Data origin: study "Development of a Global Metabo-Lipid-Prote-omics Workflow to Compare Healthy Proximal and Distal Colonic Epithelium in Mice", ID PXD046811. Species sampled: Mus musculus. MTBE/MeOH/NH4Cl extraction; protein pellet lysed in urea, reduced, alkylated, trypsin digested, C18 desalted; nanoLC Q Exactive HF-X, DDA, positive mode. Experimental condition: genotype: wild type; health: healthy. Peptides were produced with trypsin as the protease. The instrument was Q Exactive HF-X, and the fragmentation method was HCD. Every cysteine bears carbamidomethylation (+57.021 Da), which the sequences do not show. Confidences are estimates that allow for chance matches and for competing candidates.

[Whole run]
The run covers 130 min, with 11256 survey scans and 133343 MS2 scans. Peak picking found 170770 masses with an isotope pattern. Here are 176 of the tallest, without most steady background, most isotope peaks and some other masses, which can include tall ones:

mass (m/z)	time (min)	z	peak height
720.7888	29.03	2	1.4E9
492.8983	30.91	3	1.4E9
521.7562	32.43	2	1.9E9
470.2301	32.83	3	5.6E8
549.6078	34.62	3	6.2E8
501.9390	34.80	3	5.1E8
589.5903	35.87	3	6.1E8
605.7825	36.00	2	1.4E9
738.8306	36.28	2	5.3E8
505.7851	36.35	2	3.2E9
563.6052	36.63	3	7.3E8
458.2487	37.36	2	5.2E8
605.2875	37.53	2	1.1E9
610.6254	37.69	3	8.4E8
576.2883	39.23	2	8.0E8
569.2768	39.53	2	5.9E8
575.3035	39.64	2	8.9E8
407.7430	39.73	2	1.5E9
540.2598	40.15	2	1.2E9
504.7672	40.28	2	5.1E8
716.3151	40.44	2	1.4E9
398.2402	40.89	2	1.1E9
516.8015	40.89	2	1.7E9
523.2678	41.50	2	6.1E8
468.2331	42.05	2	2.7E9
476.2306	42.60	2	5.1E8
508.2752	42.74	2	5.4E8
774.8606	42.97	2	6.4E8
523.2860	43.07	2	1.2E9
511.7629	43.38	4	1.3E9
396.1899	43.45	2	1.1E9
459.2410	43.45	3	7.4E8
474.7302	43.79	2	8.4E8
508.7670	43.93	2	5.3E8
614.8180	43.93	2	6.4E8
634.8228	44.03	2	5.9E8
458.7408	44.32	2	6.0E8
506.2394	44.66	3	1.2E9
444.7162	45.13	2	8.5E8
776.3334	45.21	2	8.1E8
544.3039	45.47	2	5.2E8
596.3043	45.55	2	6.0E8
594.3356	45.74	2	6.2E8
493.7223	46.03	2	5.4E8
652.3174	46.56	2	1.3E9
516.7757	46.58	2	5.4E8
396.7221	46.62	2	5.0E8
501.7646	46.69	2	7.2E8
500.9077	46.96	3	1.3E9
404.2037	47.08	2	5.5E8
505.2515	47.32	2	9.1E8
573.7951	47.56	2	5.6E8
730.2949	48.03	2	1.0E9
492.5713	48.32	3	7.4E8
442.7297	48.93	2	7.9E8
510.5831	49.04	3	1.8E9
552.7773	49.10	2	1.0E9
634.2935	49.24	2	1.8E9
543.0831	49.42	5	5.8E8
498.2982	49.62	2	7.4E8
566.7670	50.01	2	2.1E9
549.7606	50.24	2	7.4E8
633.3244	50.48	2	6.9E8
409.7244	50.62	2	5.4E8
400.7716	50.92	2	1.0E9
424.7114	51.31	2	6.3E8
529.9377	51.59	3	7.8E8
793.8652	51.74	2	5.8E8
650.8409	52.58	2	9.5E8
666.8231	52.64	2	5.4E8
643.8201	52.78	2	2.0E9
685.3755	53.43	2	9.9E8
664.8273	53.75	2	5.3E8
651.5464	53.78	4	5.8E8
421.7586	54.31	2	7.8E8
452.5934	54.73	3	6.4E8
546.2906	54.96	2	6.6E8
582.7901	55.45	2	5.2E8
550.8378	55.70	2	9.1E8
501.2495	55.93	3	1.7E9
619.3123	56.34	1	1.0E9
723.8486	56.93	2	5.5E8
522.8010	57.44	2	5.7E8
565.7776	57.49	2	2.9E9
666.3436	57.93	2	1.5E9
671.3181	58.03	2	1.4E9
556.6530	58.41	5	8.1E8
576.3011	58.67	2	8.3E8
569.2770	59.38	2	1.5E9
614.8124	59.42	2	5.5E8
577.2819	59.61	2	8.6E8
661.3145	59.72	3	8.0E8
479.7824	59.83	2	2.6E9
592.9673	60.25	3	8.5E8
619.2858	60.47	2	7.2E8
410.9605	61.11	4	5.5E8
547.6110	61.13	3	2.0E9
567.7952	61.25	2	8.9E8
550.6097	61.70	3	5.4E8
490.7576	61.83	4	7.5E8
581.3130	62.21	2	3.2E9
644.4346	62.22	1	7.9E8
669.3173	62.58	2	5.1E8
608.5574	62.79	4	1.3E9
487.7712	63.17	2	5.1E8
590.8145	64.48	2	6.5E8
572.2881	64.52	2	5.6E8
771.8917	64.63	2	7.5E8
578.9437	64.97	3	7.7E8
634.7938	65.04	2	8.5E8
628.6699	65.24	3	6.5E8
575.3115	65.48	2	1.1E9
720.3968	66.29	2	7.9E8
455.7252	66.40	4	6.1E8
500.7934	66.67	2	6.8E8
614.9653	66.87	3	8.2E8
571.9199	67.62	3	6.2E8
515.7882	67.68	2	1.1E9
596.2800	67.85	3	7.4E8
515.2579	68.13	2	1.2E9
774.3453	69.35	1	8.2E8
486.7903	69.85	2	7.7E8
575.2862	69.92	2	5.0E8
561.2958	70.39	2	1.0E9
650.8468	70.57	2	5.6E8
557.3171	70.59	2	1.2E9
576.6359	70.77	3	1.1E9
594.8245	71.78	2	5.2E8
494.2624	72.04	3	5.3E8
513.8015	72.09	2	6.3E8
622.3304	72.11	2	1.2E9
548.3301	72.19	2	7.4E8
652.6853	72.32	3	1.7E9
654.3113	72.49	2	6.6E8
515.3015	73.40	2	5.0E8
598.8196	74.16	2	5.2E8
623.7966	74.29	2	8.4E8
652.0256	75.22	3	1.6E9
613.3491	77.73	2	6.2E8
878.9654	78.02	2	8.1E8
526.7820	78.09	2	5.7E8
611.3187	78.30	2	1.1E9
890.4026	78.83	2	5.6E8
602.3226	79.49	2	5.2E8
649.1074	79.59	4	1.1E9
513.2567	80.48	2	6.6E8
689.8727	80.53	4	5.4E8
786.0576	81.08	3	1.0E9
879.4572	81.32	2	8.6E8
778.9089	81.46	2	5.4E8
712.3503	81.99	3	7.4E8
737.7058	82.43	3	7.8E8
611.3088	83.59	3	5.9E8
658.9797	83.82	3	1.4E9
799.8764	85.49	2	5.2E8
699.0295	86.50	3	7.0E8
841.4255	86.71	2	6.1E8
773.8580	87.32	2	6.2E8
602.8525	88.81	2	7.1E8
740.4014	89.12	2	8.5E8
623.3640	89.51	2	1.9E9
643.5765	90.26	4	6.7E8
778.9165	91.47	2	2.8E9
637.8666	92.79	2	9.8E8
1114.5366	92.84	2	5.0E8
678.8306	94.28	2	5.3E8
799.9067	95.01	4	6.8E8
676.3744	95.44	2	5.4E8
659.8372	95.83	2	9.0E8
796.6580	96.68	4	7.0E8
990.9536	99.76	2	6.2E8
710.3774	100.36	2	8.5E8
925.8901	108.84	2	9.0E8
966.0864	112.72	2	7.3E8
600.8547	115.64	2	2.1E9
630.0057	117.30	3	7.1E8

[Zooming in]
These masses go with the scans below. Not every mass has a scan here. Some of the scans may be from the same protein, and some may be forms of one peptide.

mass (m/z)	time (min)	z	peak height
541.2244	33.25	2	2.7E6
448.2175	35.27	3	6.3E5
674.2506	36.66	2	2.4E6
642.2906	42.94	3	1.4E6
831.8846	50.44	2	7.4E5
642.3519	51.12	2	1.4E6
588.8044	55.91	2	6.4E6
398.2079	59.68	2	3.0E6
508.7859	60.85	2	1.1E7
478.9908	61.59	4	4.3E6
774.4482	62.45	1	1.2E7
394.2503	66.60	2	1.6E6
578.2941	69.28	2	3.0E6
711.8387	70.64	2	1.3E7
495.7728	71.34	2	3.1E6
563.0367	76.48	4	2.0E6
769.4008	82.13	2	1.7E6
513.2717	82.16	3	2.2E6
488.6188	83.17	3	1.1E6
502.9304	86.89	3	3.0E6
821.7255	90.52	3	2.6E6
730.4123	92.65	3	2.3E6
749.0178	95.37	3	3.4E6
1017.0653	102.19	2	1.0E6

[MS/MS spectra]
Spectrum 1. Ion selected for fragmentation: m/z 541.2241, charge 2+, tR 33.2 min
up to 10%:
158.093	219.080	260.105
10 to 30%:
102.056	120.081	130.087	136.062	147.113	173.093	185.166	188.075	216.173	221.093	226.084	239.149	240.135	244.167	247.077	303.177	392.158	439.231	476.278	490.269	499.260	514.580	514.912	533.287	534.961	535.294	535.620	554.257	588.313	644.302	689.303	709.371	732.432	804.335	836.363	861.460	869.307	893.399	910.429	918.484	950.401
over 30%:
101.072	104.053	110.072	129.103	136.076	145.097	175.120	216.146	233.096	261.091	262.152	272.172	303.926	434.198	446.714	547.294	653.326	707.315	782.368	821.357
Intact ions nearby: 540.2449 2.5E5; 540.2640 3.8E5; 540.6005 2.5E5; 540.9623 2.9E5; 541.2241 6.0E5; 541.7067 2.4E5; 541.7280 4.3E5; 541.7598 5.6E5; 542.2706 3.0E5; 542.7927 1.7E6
Identified fragments: 175.120: y1 +R | 262.152: y2 +S | 434.198: y4 +GD | 707.315: y6 +CL | 821.357: y7 +N | 950.401: y8 +E | 261.091: b2 +ME | 158.093: y1-NH3 | 689.303: y6-H2O | 804.335: y7-NH3 | 233.096: a2 | 102.056: imm E | 104.053: imm M
ID: MENCLGDSR (confident)
From: LIM domain and actin-binding protein 1 (Lima1, Q9ERG0)
Probable co-eluting peptide: TAQEVDTYR, charge 2, m/z 541.76; its peaks: 173.093: b2 | 439.231: y3 | 554.257: y4 | 653.326: y5 | 782.368: y6 | 910.429: y7

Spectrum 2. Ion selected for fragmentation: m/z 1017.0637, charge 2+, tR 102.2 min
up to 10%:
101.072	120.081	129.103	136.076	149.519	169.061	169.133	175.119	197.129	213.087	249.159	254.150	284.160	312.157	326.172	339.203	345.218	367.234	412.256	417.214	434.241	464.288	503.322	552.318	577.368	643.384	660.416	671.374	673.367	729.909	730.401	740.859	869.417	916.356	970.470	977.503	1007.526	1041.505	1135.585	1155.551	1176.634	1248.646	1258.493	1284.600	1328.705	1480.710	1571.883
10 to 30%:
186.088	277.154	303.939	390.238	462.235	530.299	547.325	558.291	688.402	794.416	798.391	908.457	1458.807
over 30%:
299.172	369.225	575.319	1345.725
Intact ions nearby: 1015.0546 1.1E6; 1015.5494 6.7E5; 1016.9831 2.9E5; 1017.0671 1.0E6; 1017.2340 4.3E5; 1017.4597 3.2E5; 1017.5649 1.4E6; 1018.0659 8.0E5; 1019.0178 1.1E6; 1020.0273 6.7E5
Identified fragments: 175.119: y1 +R | 369.225: y3 +PP | 794.416: y7 | 908.457: y8 +N | 1007.526: y9 +V | 1135.585: y10 +Q | 1345.725: y12 +PI | 673.367: y12++ | 1458.807: y13 +L | 729.909: y13++ | 1571.883: y14 +I | 186.088: b2 +GQ | 299.172: b3 +I | 462.235: b4 +Y | 575.319: b5 +I | 688.402: b6 +L | 1328.705: y12-NH3 | 169.061: b2-NH3 | 558.291: b5-NH3 | 671.374: b6-NH3 | 434.241: a4 | 547.325: a5 | 169.133: PV-CO internal | 197.129: PV internal | 213.087: DP internal | 249.159: IY-CO internal | 277.154: IY internal | 339.203: PIQ internal | 390.238: IYI internal | 503.322: IYIL internal | 552.318: PIQVN internal | 101.072: imm Q | 136.076: imm Y
ID: GQIYILPIQVNPVNDPPR (confident)
From: Chondroitin sulfate proteoglycan 4 (Cspg4, Q8VHY0)
Probable co-eluting peptide: SPVDESGDEVQDPDVPVENATAPFFEMK, charge 3, m/z 1017.12; its peaks: 284.160: b3 | 798.391: y6 | 916.356: b9 | 970.470: y8 | 1041.505: y9 | 1155.551: y10 | 1284.600: y11 | 1480.710: y13

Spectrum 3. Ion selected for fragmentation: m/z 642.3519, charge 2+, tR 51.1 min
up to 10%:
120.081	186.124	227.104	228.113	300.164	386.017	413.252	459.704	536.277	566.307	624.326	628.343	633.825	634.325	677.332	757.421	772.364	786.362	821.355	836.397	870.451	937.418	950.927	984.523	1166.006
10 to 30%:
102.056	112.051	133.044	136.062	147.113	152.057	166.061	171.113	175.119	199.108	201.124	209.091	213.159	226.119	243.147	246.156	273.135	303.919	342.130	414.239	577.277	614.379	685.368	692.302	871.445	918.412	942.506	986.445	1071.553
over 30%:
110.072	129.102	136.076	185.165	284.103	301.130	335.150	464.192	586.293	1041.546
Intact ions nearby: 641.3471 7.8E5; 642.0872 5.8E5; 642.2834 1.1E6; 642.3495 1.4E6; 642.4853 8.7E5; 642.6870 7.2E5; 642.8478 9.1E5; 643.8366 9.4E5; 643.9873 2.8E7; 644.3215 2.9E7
Identified fragments: 175.119: y1 +R | 586.293: y5 | 685.368: y6 +V | 871.445: y7 +W | 984.523: y8 +L | 1041.546: y9 +G | 243.147: b2 +NK | 300.164: b3 +G | 413.252: b4 +L | 226.119: b2-NH3 | 633.825: p-NH3++ | 102.056: imm E | 634.325: p-NH3++ isotope
ID: NKGLWVPEGQR (fairly confident)
From: Chondroitin sulfate proteoglycan 4 (Cspg4, Q8VHY0)

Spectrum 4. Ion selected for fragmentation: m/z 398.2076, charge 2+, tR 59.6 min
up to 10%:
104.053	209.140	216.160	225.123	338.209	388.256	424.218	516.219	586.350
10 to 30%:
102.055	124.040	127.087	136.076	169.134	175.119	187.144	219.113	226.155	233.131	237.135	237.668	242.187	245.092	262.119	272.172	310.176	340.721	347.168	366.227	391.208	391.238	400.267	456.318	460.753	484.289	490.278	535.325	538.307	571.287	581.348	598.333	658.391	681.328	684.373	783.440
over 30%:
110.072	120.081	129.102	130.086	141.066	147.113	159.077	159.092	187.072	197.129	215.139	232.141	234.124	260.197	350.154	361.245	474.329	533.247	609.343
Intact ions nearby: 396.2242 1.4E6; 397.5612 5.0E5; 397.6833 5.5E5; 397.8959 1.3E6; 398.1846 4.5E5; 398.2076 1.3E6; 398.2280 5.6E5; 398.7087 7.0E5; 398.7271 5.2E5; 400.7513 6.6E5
Identified fragments: 147.113: y1 +K | 260.197: y2 +L | 391.238: y3 +M | 538.307: y4 +F | 609.343: y5 +A | 187.072: b2 +GE | 129.102: y1-H2O | 130.086: y1-NH3 | 242.187: y2-H2O | 159.077: a2 | 350.154: AFM internal | 102.055: imm E | 104.053: imm M | 120.081: imm F
ID: GEAFMLK (confident)
From: Murinoglobulin-1 (Mug1, P28665) (or a close relative)

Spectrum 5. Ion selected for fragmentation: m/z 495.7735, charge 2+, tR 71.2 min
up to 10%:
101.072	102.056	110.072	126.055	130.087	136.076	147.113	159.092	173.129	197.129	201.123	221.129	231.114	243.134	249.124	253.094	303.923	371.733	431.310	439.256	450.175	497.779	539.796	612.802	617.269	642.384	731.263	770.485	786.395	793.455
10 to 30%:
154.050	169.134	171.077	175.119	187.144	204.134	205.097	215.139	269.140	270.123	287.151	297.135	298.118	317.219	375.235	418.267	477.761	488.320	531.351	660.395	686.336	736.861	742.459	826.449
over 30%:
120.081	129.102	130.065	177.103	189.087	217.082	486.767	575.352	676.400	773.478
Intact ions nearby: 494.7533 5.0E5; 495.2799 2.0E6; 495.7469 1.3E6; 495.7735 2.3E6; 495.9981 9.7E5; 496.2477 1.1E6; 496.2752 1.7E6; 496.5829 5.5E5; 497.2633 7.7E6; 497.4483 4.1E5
Identified fragments: 175.119: y1 +R | 375.235: y3 +SL | 488.320: y4 +L | 575.352: y5 +S | 676.400: y6 +T | 297.135: b2-H2O | 298.118: b2-NH3 | 101.072: a1 | 287.151: a2 | 486.767: p-H2O++ | 159.092: imm W
ID: QWTSLSLR (confident)
From: LIM domain and actin-binding protein 1 (Lima1, Q9ERG0)

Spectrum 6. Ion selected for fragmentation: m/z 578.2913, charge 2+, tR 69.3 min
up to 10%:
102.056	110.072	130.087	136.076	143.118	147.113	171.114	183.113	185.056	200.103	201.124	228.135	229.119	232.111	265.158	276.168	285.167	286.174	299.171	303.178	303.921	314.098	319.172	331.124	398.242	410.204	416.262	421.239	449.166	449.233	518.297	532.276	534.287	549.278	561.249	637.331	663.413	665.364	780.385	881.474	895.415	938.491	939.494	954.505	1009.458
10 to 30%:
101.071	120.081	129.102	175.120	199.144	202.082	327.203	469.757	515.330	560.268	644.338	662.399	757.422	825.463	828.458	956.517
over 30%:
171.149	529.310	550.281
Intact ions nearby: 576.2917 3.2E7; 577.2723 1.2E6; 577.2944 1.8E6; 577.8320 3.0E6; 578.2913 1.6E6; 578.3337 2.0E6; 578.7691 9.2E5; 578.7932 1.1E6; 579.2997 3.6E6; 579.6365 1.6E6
Identified fragments: 175.120: y1 +R | 303.178: y2 +Q | 416.262: y3 +L | 515.330: y4 +V | 662.399: y5 +F | 825.463: y6 +Y | 954.505: y7 +E | 202.082: b2 +SN | 331.124: b3 +E | 285.167: y2-H2O | 185.056: b2-NH3 | 314.098: b3-NH3 | 410.204: YFV internal | 101.071: imm Q | 102.056: imm E | 120.081: imm F | 136.076: imm Y
ID: SNEYFVLQR (confident)
From: TBC1 domain family member 8B (Tbc1d8b, A3KGB4)
Probable co-eluting peptide: VVQALDPLGSR, charge 2, m/z 577.83; its peaks: 199.144: b2 | 319.172: y3 | 327.203: b3 | 398.242: b4 | 529.310: y5 | 644.338: y6 | 757.422: y7 | 828.458: y8 | 956.517: y9

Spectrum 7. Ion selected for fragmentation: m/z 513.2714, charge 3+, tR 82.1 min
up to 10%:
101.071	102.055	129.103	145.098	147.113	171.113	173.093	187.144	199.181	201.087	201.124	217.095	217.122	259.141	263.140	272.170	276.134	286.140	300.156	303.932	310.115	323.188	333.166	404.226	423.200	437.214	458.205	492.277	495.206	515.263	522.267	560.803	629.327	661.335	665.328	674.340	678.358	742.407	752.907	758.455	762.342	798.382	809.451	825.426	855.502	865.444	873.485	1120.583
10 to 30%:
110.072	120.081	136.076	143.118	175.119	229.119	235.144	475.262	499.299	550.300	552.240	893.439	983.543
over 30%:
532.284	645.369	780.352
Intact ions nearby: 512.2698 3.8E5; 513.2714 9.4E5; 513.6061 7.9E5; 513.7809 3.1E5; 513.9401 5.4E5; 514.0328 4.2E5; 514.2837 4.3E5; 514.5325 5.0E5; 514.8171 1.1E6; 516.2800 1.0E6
Identified fragments: 175.119: y1 +R | 404.226: y3 +QT | 475.262: y4 +A | 532.284: y5 +G | 645.369: y6 +L | 323.188: y6++ | 758.455: y7 +I | 873.485: y8 +D | 310.115: b3 +HGD | 423.200: b4 +L | 552.240: b5 +E | 665.328: b6 +L | 333.166: b6++ | 780.352: b7 +D | 893.439: b8 +I | 259.141: y2-NH3 | 515.263: y5-NH3 | 762.342: b7-H2O | 865.444: a8 | 143.118: LG-CO internal | 171.113: LG internal | 201.124: DL-CO internal | 229.119: DL internal | 286.140: GDL internal | 101.071: imm Q | 102.055: imm E | 110.072: imm H
ID: HGDLELDILGAQTR (confident)
From: Chondroitin sulfate proteoglycan 4 (Cspg4, Q8VHY0)

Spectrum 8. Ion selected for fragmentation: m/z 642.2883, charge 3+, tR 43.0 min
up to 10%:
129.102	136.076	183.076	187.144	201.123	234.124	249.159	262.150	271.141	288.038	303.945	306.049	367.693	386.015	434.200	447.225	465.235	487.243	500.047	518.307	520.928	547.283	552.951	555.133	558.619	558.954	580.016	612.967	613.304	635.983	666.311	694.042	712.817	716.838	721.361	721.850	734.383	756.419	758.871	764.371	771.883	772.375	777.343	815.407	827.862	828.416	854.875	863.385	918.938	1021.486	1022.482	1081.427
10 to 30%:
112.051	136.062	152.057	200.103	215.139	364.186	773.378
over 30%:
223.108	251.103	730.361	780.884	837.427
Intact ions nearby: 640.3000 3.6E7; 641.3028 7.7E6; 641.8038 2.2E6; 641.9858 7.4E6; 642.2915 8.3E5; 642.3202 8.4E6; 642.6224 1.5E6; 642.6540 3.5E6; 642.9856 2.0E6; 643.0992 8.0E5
Identified fragments: 262.150: y2 +SR | 434.200: y4 +GD | 547.283: y5 +L | 1081.427: y9 | 712.817: y12++ +SQK | 777.343: y13++ +E | 827.862: y14++ +T | 863.385: y15++ +A | 200.103: b2 +AQ | 271.141: b3 +A | 854.875: y15-NH3++ | 183.076: b2-NH3
ID: AQATESQKMENCLGDSR (fairly confident)
From: LIM domain and actin-binding protein 1 (Lima1, Q9ERG0)
Probable co-eluting peptide: SYLTPVRDEESESQRK, charge 3, m/z 641.98; its peaks: 251.103: b2 | 364.186: b3 | 465.235: b4 | 518.307: y4 | 734.383: y6

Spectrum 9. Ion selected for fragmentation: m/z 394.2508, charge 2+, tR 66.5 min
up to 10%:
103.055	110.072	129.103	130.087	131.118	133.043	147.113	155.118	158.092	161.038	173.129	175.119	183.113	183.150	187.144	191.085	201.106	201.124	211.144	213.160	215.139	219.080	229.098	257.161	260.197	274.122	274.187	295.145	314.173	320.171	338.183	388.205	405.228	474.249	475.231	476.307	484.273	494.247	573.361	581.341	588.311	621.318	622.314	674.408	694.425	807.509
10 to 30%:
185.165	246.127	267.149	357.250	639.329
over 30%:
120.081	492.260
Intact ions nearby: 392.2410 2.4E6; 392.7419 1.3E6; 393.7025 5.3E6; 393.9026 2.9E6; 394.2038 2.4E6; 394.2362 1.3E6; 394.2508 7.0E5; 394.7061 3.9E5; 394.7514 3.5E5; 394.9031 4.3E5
Identified fragments: 147.113: y1 +K | 260.197: y2 +L | 573.361: y5 +LEA | 674.408: y6 +T | 215.139: b2 +LT | 129.103: y1-H2O | 130.087: y1-NH3 | 187.144: a2
ID: LTLEALK (leaning) / LSVDLIK (doubtful)
More than one sequence is compatible with the scan.
From: Arpin (Arpin, Q9D0A3), if the peptide is right
Probable co-eluting peptide: VICILSHPIK, charge 3, m/z 393.90; its peaks: 213.160: b2 | 357.250: y3 | 581.341: y5 | 694.425: y6 | 807.509: y7

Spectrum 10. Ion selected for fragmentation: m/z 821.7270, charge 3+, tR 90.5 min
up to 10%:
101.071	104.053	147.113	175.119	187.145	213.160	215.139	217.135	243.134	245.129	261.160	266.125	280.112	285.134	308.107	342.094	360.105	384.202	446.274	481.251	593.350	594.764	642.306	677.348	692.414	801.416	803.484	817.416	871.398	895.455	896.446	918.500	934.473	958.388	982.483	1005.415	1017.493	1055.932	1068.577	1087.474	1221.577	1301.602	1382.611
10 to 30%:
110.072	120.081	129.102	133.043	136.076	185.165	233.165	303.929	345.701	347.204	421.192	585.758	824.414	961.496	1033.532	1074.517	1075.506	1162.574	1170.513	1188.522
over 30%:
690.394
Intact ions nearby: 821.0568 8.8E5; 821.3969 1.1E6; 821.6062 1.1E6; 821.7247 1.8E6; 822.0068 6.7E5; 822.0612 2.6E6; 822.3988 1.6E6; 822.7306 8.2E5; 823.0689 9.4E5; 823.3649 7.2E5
Identified fragments: 175.119: y1 +R | 347.204: y3 +AT | 446.274: y4 +V | 593.350: y5 +F | 690.394: y6 +P | 345.701: y6++ | 803.484: y7 +I | 918.500: y8 +D | 1033.532: y9 +D | 1162.574: y10 +E | 213.160: b2 +LV | 871.398: b7 | 1087.474: b9 +SE | 1188.522: b10 +T | 594.764: b10++ | 1301.602: b11 +I | 1170.513: b10-H2O | 585.758: b10-H2O++ | 642.306: b11-H2O++ | 185.165: a2 | 187.145: TI-CO internal | 215.139: TI internal | 217.135: PF-CO internal | 243.134: IE internal | 245.129: PF internal | 266.125: QH internal | 342.094: EDD-H2O internal | 360.105: EDD internal | 101.071: imm Q | 110.072: imm H | 120.081: imm F | 136.076: imm Y
ID: LVYQHDDSETIEDDIPFVATR (confident)
From: Chondroitin sulfate proteoglycan 4 (Cspg4, Q8VHY0)

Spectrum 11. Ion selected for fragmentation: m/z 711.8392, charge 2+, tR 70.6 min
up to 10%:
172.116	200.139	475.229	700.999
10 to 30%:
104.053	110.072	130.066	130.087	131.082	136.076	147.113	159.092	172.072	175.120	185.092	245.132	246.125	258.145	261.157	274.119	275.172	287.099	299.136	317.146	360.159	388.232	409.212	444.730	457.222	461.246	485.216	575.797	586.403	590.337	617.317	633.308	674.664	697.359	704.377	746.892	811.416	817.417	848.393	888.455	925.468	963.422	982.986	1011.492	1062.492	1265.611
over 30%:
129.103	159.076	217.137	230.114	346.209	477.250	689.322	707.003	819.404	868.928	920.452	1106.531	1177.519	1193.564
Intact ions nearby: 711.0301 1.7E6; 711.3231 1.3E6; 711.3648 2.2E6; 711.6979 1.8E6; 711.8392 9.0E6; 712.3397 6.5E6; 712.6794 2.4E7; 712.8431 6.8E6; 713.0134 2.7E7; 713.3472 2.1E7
Identified fragments: 147.113: y1 +K | 275.172: y2 +Q | 346.209: y3 +A | 477.250: y4 +M | 590.337: y5 +I | 704.377: y6 +N | 819.404: y7 +D | 920.452: y8 +T | 1106.531: y9 +W | 1193.564: y10 +S | 159.076: b2 +TG | 230.114: b3 +A | 317.146: b4 +S | 129.103: y1-H2O | 130.087: y1-NH3 | 258.145: y2-NH3 | 299.136: b4-H2O | 485.216: b5-H2O | 131.082: a2 | 104.053: imm M | 159.092: imm W
ID: TGASWTDNIMAQK (confident)
From: Arpin (Arpin, Q9D0A3)

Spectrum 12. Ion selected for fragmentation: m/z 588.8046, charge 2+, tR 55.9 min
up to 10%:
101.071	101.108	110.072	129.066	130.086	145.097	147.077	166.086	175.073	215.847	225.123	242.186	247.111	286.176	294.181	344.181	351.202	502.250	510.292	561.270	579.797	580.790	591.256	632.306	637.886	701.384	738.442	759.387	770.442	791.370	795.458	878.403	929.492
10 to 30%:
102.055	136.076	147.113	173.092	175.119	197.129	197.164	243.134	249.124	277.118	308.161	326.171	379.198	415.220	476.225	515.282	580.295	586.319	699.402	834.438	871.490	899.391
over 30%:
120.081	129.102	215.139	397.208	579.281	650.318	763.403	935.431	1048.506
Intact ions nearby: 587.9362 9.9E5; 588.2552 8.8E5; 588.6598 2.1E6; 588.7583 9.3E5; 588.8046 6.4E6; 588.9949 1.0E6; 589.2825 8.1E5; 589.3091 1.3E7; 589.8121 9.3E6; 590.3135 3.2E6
Identified fragments: 175.119: y1 +R | 476.225: y3 +WD | 591.256: y4 +D | 791.370: y6 +SL | 878.403: y7 +S | 935.431: y8 +G | 1048.506: y9 +L | 242.186: b2 +KL | 701.384: b7 | 101.108: a1 | 579.797: p-H2O++ | 580.295: p-NH3++
ID: KLGSSLDWDR (confident)
From: Valine--tRNA ligase (Vars1, Q9Z1Q9)
Probable co-eluting peptide: EITALAPSTM[Oxidation]K, charge 2, m/z 589.31; its peaks: 147.113: y1 | 243.134: b2 | 344.181: b3 | 415.220: b4 | 579.281: y5 | 650.318: y6 | 763.403: y7 | 834.438: y8

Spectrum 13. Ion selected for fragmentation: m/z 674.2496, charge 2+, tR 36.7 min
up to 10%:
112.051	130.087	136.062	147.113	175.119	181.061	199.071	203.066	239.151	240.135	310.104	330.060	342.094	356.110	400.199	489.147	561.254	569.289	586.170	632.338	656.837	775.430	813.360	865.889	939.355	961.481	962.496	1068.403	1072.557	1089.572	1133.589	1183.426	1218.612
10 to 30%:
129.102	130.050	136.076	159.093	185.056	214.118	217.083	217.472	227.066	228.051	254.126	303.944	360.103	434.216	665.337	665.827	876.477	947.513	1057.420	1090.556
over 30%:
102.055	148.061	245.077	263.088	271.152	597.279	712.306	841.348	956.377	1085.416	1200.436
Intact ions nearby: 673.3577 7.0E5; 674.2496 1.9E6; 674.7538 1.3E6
Identified fragments: 148.061: y1 +E | 263.088: y2 +D | 271.152: b2 +NR | 434.216: b3 +Y | 597.279: b4 +Y | 712.306: b5 +D | 841.348: b6 +E | 956.377: b7 +D | 1085.416: b8 +E | 1200.436: b9 +D | 130.050: y1-H2O | 245.077: y2-H2O | 489.147: y4-H2O | 254.126: b2-NH3 | 939.355: b7-NH3 | 1183.426: b9-NH3 | 1057.420: a8 | 342.094: DED-H2O internal | 360.103: DED internal | 102.055: imm E | 136.076: imm Y
ID: NRYYDEDEDE (confident)
From: LIM domain and actin-binding protein 1 (Lima1, Q9ERG0)

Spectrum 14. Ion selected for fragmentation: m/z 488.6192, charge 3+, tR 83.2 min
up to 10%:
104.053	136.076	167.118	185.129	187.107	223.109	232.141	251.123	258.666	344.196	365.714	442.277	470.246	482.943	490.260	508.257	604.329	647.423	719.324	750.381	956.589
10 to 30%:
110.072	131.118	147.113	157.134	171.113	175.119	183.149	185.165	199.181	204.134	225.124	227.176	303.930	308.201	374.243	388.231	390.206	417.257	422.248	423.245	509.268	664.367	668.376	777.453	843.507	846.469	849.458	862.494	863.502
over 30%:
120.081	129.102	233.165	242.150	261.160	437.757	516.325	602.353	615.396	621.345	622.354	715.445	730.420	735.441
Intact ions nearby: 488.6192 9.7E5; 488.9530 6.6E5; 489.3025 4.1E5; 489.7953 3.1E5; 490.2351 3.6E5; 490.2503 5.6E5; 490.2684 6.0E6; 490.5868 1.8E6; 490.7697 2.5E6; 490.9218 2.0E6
Identified fragments: 147.113: y1 +K | 417.257: y3 +NR | 516.325: y4 +V | 258.666: y4++ | 615.396: y5 +V | 308.201: y5++ | 730.420: y6 +D | 365.714: y6++ | 843.507: y7 +L | 956.589: y8 +L | 668.376: y11++ +MFT | 508.257: b4 | 621.345: b5 +L | 849.458: b7 +LD | 129.102: y1-H2O | 482.943: p-NH3+++ | 104.053: imm M | 120.081: imm F
ID: KMFTLLDVVNRK (confident)
From: Chondroitin sulfate proteoglycan 4 (Cspg4, Q8VHY0)

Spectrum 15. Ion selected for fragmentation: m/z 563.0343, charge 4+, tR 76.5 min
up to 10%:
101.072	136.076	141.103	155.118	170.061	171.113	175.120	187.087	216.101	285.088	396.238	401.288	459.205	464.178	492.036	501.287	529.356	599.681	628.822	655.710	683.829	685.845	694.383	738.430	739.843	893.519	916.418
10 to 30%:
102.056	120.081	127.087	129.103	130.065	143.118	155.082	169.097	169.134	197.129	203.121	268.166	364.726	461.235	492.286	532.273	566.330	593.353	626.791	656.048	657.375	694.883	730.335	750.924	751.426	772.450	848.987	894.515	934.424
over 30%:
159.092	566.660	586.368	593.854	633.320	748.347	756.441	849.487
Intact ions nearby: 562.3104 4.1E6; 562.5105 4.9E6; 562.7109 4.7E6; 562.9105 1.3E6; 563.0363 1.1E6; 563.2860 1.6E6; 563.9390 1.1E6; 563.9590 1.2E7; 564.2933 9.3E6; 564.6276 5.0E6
Identified fragments: 175.120: y1 +R | 401.288: y3 +LL | 586.368: y5 +GQ | 772.450: y6 +W | 626.791: b12++ | 730.335: b14-H2O++ | 916.418: b17-NH3++ | 101.072: imm Q | 102.056: imm E | 136.076: imm Y | 159.092: imm W
ID: SGNEVHYHVTAGPQWGQLLR (fairly confident)
From: Chondroitin sulfate proteoglycan 4 (Cspg4, Q8VHY0)
Probable co-eluting peptide: GPIKFNVWDTAGQEK, charge 3, m/z 563.96; its peaks: 155.082: b2 | 268.166: b3 | 461.235: y4 | 532.273: y5 | 633.320: y6 | 657.375: b6 | 748.347: y7 | 756.441: b7 | 934.424: y8

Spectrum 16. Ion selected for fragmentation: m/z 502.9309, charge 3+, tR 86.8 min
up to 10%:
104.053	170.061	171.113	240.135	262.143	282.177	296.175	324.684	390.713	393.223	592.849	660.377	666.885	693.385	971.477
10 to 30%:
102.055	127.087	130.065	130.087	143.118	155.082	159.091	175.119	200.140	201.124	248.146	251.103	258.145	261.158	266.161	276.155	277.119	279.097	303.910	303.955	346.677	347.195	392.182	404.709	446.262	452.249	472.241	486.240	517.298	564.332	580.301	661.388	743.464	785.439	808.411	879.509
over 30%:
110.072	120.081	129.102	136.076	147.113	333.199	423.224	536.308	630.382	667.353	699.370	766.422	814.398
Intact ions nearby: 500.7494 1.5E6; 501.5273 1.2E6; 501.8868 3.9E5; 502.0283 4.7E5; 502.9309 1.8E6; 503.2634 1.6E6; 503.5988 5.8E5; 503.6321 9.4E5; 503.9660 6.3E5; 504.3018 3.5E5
Identified fragments: 147.113: y1 +K | 276.155: y2 +E | 423.224: y3 +F | 536.308: y4 +L | 699.370: y5 +Y | 814.398: y6 +D | 266.161: b2 +HK | 262.143: b4++ +AW | 580.301: b5 +G | 693.385: b6 +L | 347.195: b6++ | 808.411: b7 +D | 404.709: b7++ | 971.477: b8 +Y | 486.240: b8++ | 129.102: y1-H2O | 130.087: y1-NH3 | 258.145: y2-H2O | 143.118: GL-CO internal | 171.113: GL internal | 200.140: KA internal | 251.103: DY-CO internal | 261.158: LF internal | 277.119: FE internal | 279.097: DY internal | 392.182: LDY internal | 102.055: imm E | 110.072: imm H | 120.081: imm F | 136.076: imm Y | 159.091: imm W
ID: HKAWGLDYLFEK (confident)
From: Thiopurine S-methyltransferase (Tpmt, O55060)

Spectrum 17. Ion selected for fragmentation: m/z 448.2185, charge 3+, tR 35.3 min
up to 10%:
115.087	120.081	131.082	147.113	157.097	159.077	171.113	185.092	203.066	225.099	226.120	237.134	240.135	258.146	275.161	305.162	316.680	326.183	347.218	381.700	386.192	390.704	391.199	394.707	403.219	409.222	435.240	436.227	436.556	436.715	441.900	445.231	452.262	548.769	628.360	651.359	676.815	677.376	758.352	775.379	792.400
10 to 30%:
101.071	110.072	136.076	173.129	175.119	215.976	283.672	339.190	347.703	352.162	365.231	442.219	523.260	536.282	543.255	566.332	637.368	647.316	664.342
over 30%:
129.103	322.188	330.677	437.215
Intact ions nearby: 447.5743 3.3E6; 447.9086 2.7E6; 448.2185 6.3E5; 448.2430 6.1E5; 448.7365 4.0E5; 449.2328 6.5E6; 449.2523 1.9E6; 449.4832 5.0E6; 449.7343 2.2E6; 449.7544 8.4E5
Identified fragments: no ion series assigned
ID: no reliable match
A peptide near this m/z would explain some peaks: KVHSPQQVDFR, charge 3, m/z 447.57; its peaks: 175.119: y1 | 322.188: y2 | 365.231: b3 | 437.215: y3 | 452.262: b4 | 536.282: y4 | 664.342: y5 | 677.376: b6 | 792.400: y6

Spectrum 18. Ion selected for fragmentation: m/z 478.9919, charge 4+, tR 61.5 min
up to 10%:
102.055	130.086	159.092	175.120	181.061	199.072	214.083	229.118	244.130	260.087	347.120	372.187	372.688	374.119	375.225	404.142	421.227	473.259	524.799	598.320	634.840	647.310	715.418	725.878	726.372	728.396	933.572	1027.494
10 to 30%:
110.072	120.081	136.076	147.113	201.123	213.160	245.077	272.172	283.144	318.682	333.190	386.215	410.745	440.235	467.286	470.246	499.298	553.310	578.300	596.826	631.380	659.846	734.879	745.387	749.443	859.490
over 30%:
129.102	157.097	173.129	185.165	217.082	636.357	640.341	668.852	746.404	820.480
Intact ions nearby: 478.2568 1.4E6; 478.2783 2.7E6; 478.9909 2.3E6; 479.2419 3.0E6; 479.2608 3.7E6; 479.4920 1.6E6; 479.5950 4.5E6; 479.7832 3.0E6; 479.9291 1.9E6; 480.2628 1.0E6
Identified fragments: 147.113: y1 +K | 333.190: y2 +W | 470.246: y3 +H | 1027.494: y8 | 578.300: y9++ +K | 634.840: y10++ +I | 734.879: y12++ +EA | 201.123: b2 +SL | 129.102: y1-H2O | 130.086: y1-NH3 | 725.878: y12-H2O++ | 726.372: y12-NH3++ | 173.129: a2 | 372.187: KEN internal | 374.119: DEE internal | 102.055: imm E | 110.072: imm H | 159.092: imm W
ID: SLDEEAIKENNSIHWK (confident)
From: Murinoglobulin-1 (Mug1, P28665)
Probable co-eluting peptide: VGSSGDIALHLNPR, charge 3, m/z 479.26; its peaks: 157.097: b2 | 175.120: y1 | 244.130: b3 | 272.172: y2 | 386.215: y3 | 499.298: y4 | 636.357: y5 | 749.443: y6 | 820.480: y7

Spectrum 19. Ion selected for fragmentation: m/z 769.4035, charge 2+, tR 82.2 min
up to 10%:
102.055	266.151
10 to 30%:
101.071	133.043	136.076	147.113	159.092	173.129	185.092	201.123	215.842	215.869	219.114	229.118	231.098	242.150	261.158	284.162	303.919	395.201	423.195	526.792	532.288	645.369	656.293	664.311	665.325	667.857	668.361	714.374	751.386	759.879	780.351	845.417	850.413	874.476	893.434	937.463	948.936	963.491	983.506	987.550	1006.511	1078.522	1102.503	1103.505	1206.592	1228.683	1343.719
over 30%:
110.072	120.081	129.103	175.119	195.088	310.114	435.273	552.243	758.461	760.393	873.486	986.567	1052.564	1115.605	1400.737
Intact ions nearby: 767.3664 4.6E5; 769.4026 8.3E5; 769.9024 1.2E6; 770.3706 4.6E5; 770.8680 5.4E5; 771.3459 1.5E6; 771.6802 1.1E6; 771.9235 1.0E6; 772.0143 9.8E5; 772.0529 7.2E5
Same neutral mass as scan 7, in a different charge state and at about the same time. Recurring here: scan 7's b6, b7, b8, y1, y5, y6, y7 and y8.
Identified fragments: 175.119: y1 +R | 532.288: y5 | 645.369: y6 +L | 758.461: y7 +I | 873.486: y8 +D | 986.567: y9 +L | 1115.605: y10 +E | 1228.683: y11 +L | 1343.719: y12 +D | 1400.737: y13 +G | 195.088: b2 +HG | 310.114: b3 +D | 423.195: b4 +L | 552.243: b5 +E | 665.325: b6 +L | 780.351: b7 +D | 893.434: b8 +I | 1006.511: b9 +L | 395.201: a4 | 760.393: p-H2O++ | 201.123: DL-CO internal | 229.118: DL internal | 242.150: LGA internal | 101.071: imm Q | 102.055: imm E | 110.072: imm H
ID: HGDLELDILGAQTR (confident)
From: Chondroitin sulfate proteoglycan 4 (Cspg4, Q8VHY0)

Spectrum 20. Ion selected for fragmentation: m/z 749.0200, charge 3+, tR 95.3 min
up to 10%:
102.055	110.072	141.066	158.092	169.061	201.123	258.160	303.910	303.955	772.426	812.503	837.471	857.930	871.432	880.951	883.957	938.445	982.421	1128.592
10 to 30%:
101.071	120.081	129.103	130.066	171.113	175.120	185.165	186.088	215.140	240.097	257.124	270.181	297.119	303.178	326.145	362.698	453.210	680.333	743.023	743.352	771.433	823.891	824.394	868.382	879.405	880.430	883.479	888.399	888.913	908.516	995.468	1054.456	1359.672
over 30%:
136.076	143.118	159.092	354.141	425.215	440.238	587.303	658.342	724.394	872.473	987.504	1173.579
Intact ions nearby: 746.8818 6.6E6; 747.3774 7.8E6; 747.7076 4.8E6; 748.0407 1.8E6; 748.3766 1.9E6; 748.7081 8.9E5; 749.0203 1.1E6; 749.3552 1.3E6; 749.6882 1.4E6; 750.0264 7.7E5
Identified fragments: 175.120: y1 +R | 303.178: y2 +Q | 440.238: y3 +H | 587.303: y4 +F | 658.342: y5 +A | 771.433: y6 +L | 872.473: y7 +T | 987.504: y8 +D | 1173.579: y9 +W | 1359.672: y10 +W | 680.333: y10++ | 823.891: y13++ +GTE | 186.088: b2 +QG | 257.124: b3 +A | 879.405: y14-H2O++ | 169.061: b2-NH3 | 240.097: b3-NH3 | 297.119: b4-NH3 | 354.141: b5-NH3 | 453.210: b6-NH3 | 868.382: b10-H2O | 1054.456: b11-H2O | 101.071: a1 | 158.092: a2 | 743.023: p-H2O+++ | 743.352: p-NH3+++ | 215.140: TL internal | 102.055: imm E | 110.072: imm H | 120.081: imm F | 159.092: imm W | 824.394: y13++ isotope
ID: QGAGGVEGTEWWDTLAFHQR (confident)
From: Chondroitin sulfate proteoglycan 4 (Cspg4, Q8VHY0)

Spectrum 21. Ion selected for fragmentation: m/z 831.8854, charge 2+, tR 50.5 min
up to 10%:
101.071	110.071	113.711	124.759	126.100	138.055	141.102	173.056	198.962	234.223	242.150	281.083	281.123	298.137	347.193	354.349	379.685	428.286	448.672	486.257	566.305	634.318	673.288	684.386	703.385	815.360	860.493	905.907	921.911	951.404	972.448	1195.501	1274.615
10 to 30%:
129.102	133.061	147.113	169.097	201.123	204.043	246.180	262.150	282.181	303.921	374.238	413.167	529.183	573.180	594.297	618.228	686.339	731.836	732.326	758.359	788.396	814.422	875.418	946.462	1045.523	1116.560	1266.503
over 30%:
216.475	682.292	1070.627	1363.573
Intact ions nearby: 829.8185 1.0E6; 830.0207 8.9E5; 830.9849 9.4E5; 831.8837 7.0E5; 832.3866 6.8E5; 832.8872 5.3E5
Identified fragments: 147.113: y1 +K | 246.180: y2 +V | 374.238: y3 +Q | 951.404: y8 | 1195.501: y10 +ED | 1266.503: y11 +A | 1363.573: y12 +P | 682.292: y12++ | 731.836: y13++ +V | 201.123: b2 +LS | 129.102: y1-H2O | 673.288: y12-H2O++ | 282.181: b3-H2O | 298.137: PAE internal | 413.167: PAED internal | 101.071: imm Q
ID: LSVPAEDDTCNSQVK (confident)
From: LIM domain and actin-binding protein 1 (Lima1, Q9ERG0)

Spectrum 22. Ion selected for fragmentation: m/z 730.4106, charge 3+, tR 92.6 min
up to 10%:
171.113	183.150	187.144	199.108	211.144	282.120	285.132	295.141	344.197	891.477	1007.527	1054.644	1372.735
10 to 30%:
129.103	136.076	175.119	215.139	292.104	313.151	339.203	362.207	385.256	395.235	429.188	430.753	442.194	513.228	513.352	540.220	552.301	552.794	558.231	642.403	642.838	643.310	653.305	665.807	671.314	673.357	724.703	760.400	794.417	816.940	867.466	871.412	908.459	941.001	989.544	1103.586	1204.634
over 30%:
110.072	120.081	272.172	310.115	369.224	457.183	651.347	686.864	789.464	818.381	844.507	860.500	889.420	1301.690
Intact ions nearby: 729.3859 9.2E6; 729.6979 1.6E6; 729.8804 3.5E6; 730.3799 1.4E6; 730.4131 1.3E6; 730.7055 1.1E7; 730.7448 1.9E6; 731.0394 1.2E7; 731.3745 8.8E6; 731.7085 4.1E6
Against scan 2, the neutral mass is about 156.10 Da heavier. Recurring here: scan 2's y1, y3, y7, y8 and y9. Moved by the same mass: that scan's b6 to 844.507 (b7 here).
Identified fragments: 175.119: y1 +R | 272.172: y2 +P | 369.224: y3 +P | 794.417: y7 | 908.459: y8 +N | 1007.527: y9 +V | 844.507: b7 | 1054.644: b9 +PI | 136.076: imm Y
ID: RGQIYILPIQVNPVNDPPR (fairly confident)
From: Chondroitin sulfate proteoglycan 4 (Cspg4, Q8VHY0)

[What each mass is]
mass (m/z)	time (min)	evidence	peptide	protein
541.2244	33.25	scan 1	MENCLGDSR	Lima1
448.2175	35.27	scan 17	unknown	-
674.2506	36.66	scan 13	NRYYDEDEDE	Lima1
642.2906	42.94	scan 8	AQATESQKMENCLGDSR	Lima1
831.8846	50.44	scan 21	LSVPAEDDTCNSQVK	Lima1
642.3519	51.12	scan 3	NKGLWVPEGQR	Cspg4
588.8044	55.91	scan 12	KLGSSLDWDR	Vars1
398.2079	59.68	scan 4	GEAFMLK	Mug1 (or a close relative)
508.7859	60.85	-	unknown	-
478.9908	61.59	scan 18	SLDEEAIKENNSIHWK	Mug1
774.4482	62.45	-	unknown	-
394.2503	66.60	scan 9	LTLEALK (uncertain)	Arpin, if the peptide is right
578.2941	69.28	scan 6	SNEYFVLQR	Tbc1d8b
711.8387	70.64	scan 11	TGASWTDNIMAQK	Arpin
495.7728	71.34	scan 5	QWTSLSLR	Lima1
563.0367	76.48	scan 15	SGNEVHYHVTAGPQWGQLLR	Cspg4
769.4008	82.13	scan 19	HGDLELDILGAQTR	Cspg4
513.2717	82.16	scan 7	HGDLELDILGAQTR	Cspg4
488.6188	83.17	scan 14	KMFTLLDVVNRK	Cspg4
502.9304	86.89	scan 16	HKAWGLDYLFEK	Tpmt
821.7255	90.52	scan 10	LVYQHDDSETIEDDIPFVATR	Cspg4
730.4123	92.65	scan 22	RGQIYILPIQVNPVNDPPR	Cspg4
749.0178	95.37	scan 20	QGAGGVEGTEWWDTLAFHQR	Cspg4
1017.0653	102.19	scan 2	GQIYILPIQVNPVNDPPR	Cspg4

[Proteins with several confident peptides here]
- Scans 1, 5, 8, 13 and 21: 5 peptides of LIM domain and actin-binding protein 1 (Lima1, Q9ERG0). These scans cover residues 10-17, 153-169, 333-347 and 743-752 of its 753 residues.
- Scans 2, 3, 7, 10, 14, 15, 19, 20 and 22: 8 peptides of Chondroitin sulfate proteoglycan 4 (Cspg4, Q8VHY0). These scans cover residues 479-504, 537-555, 716-735, 975-995, 1165-1184 and 1715-1725 of its 2327 residues.
- Scans 4 and 18: 2 peptides of Murinoglobulin-1 (Mug1, P28665). These scans cover residues 807-813 and 1171-1186 of its 1476 residues. 1 of the peptides could also come from a close relative.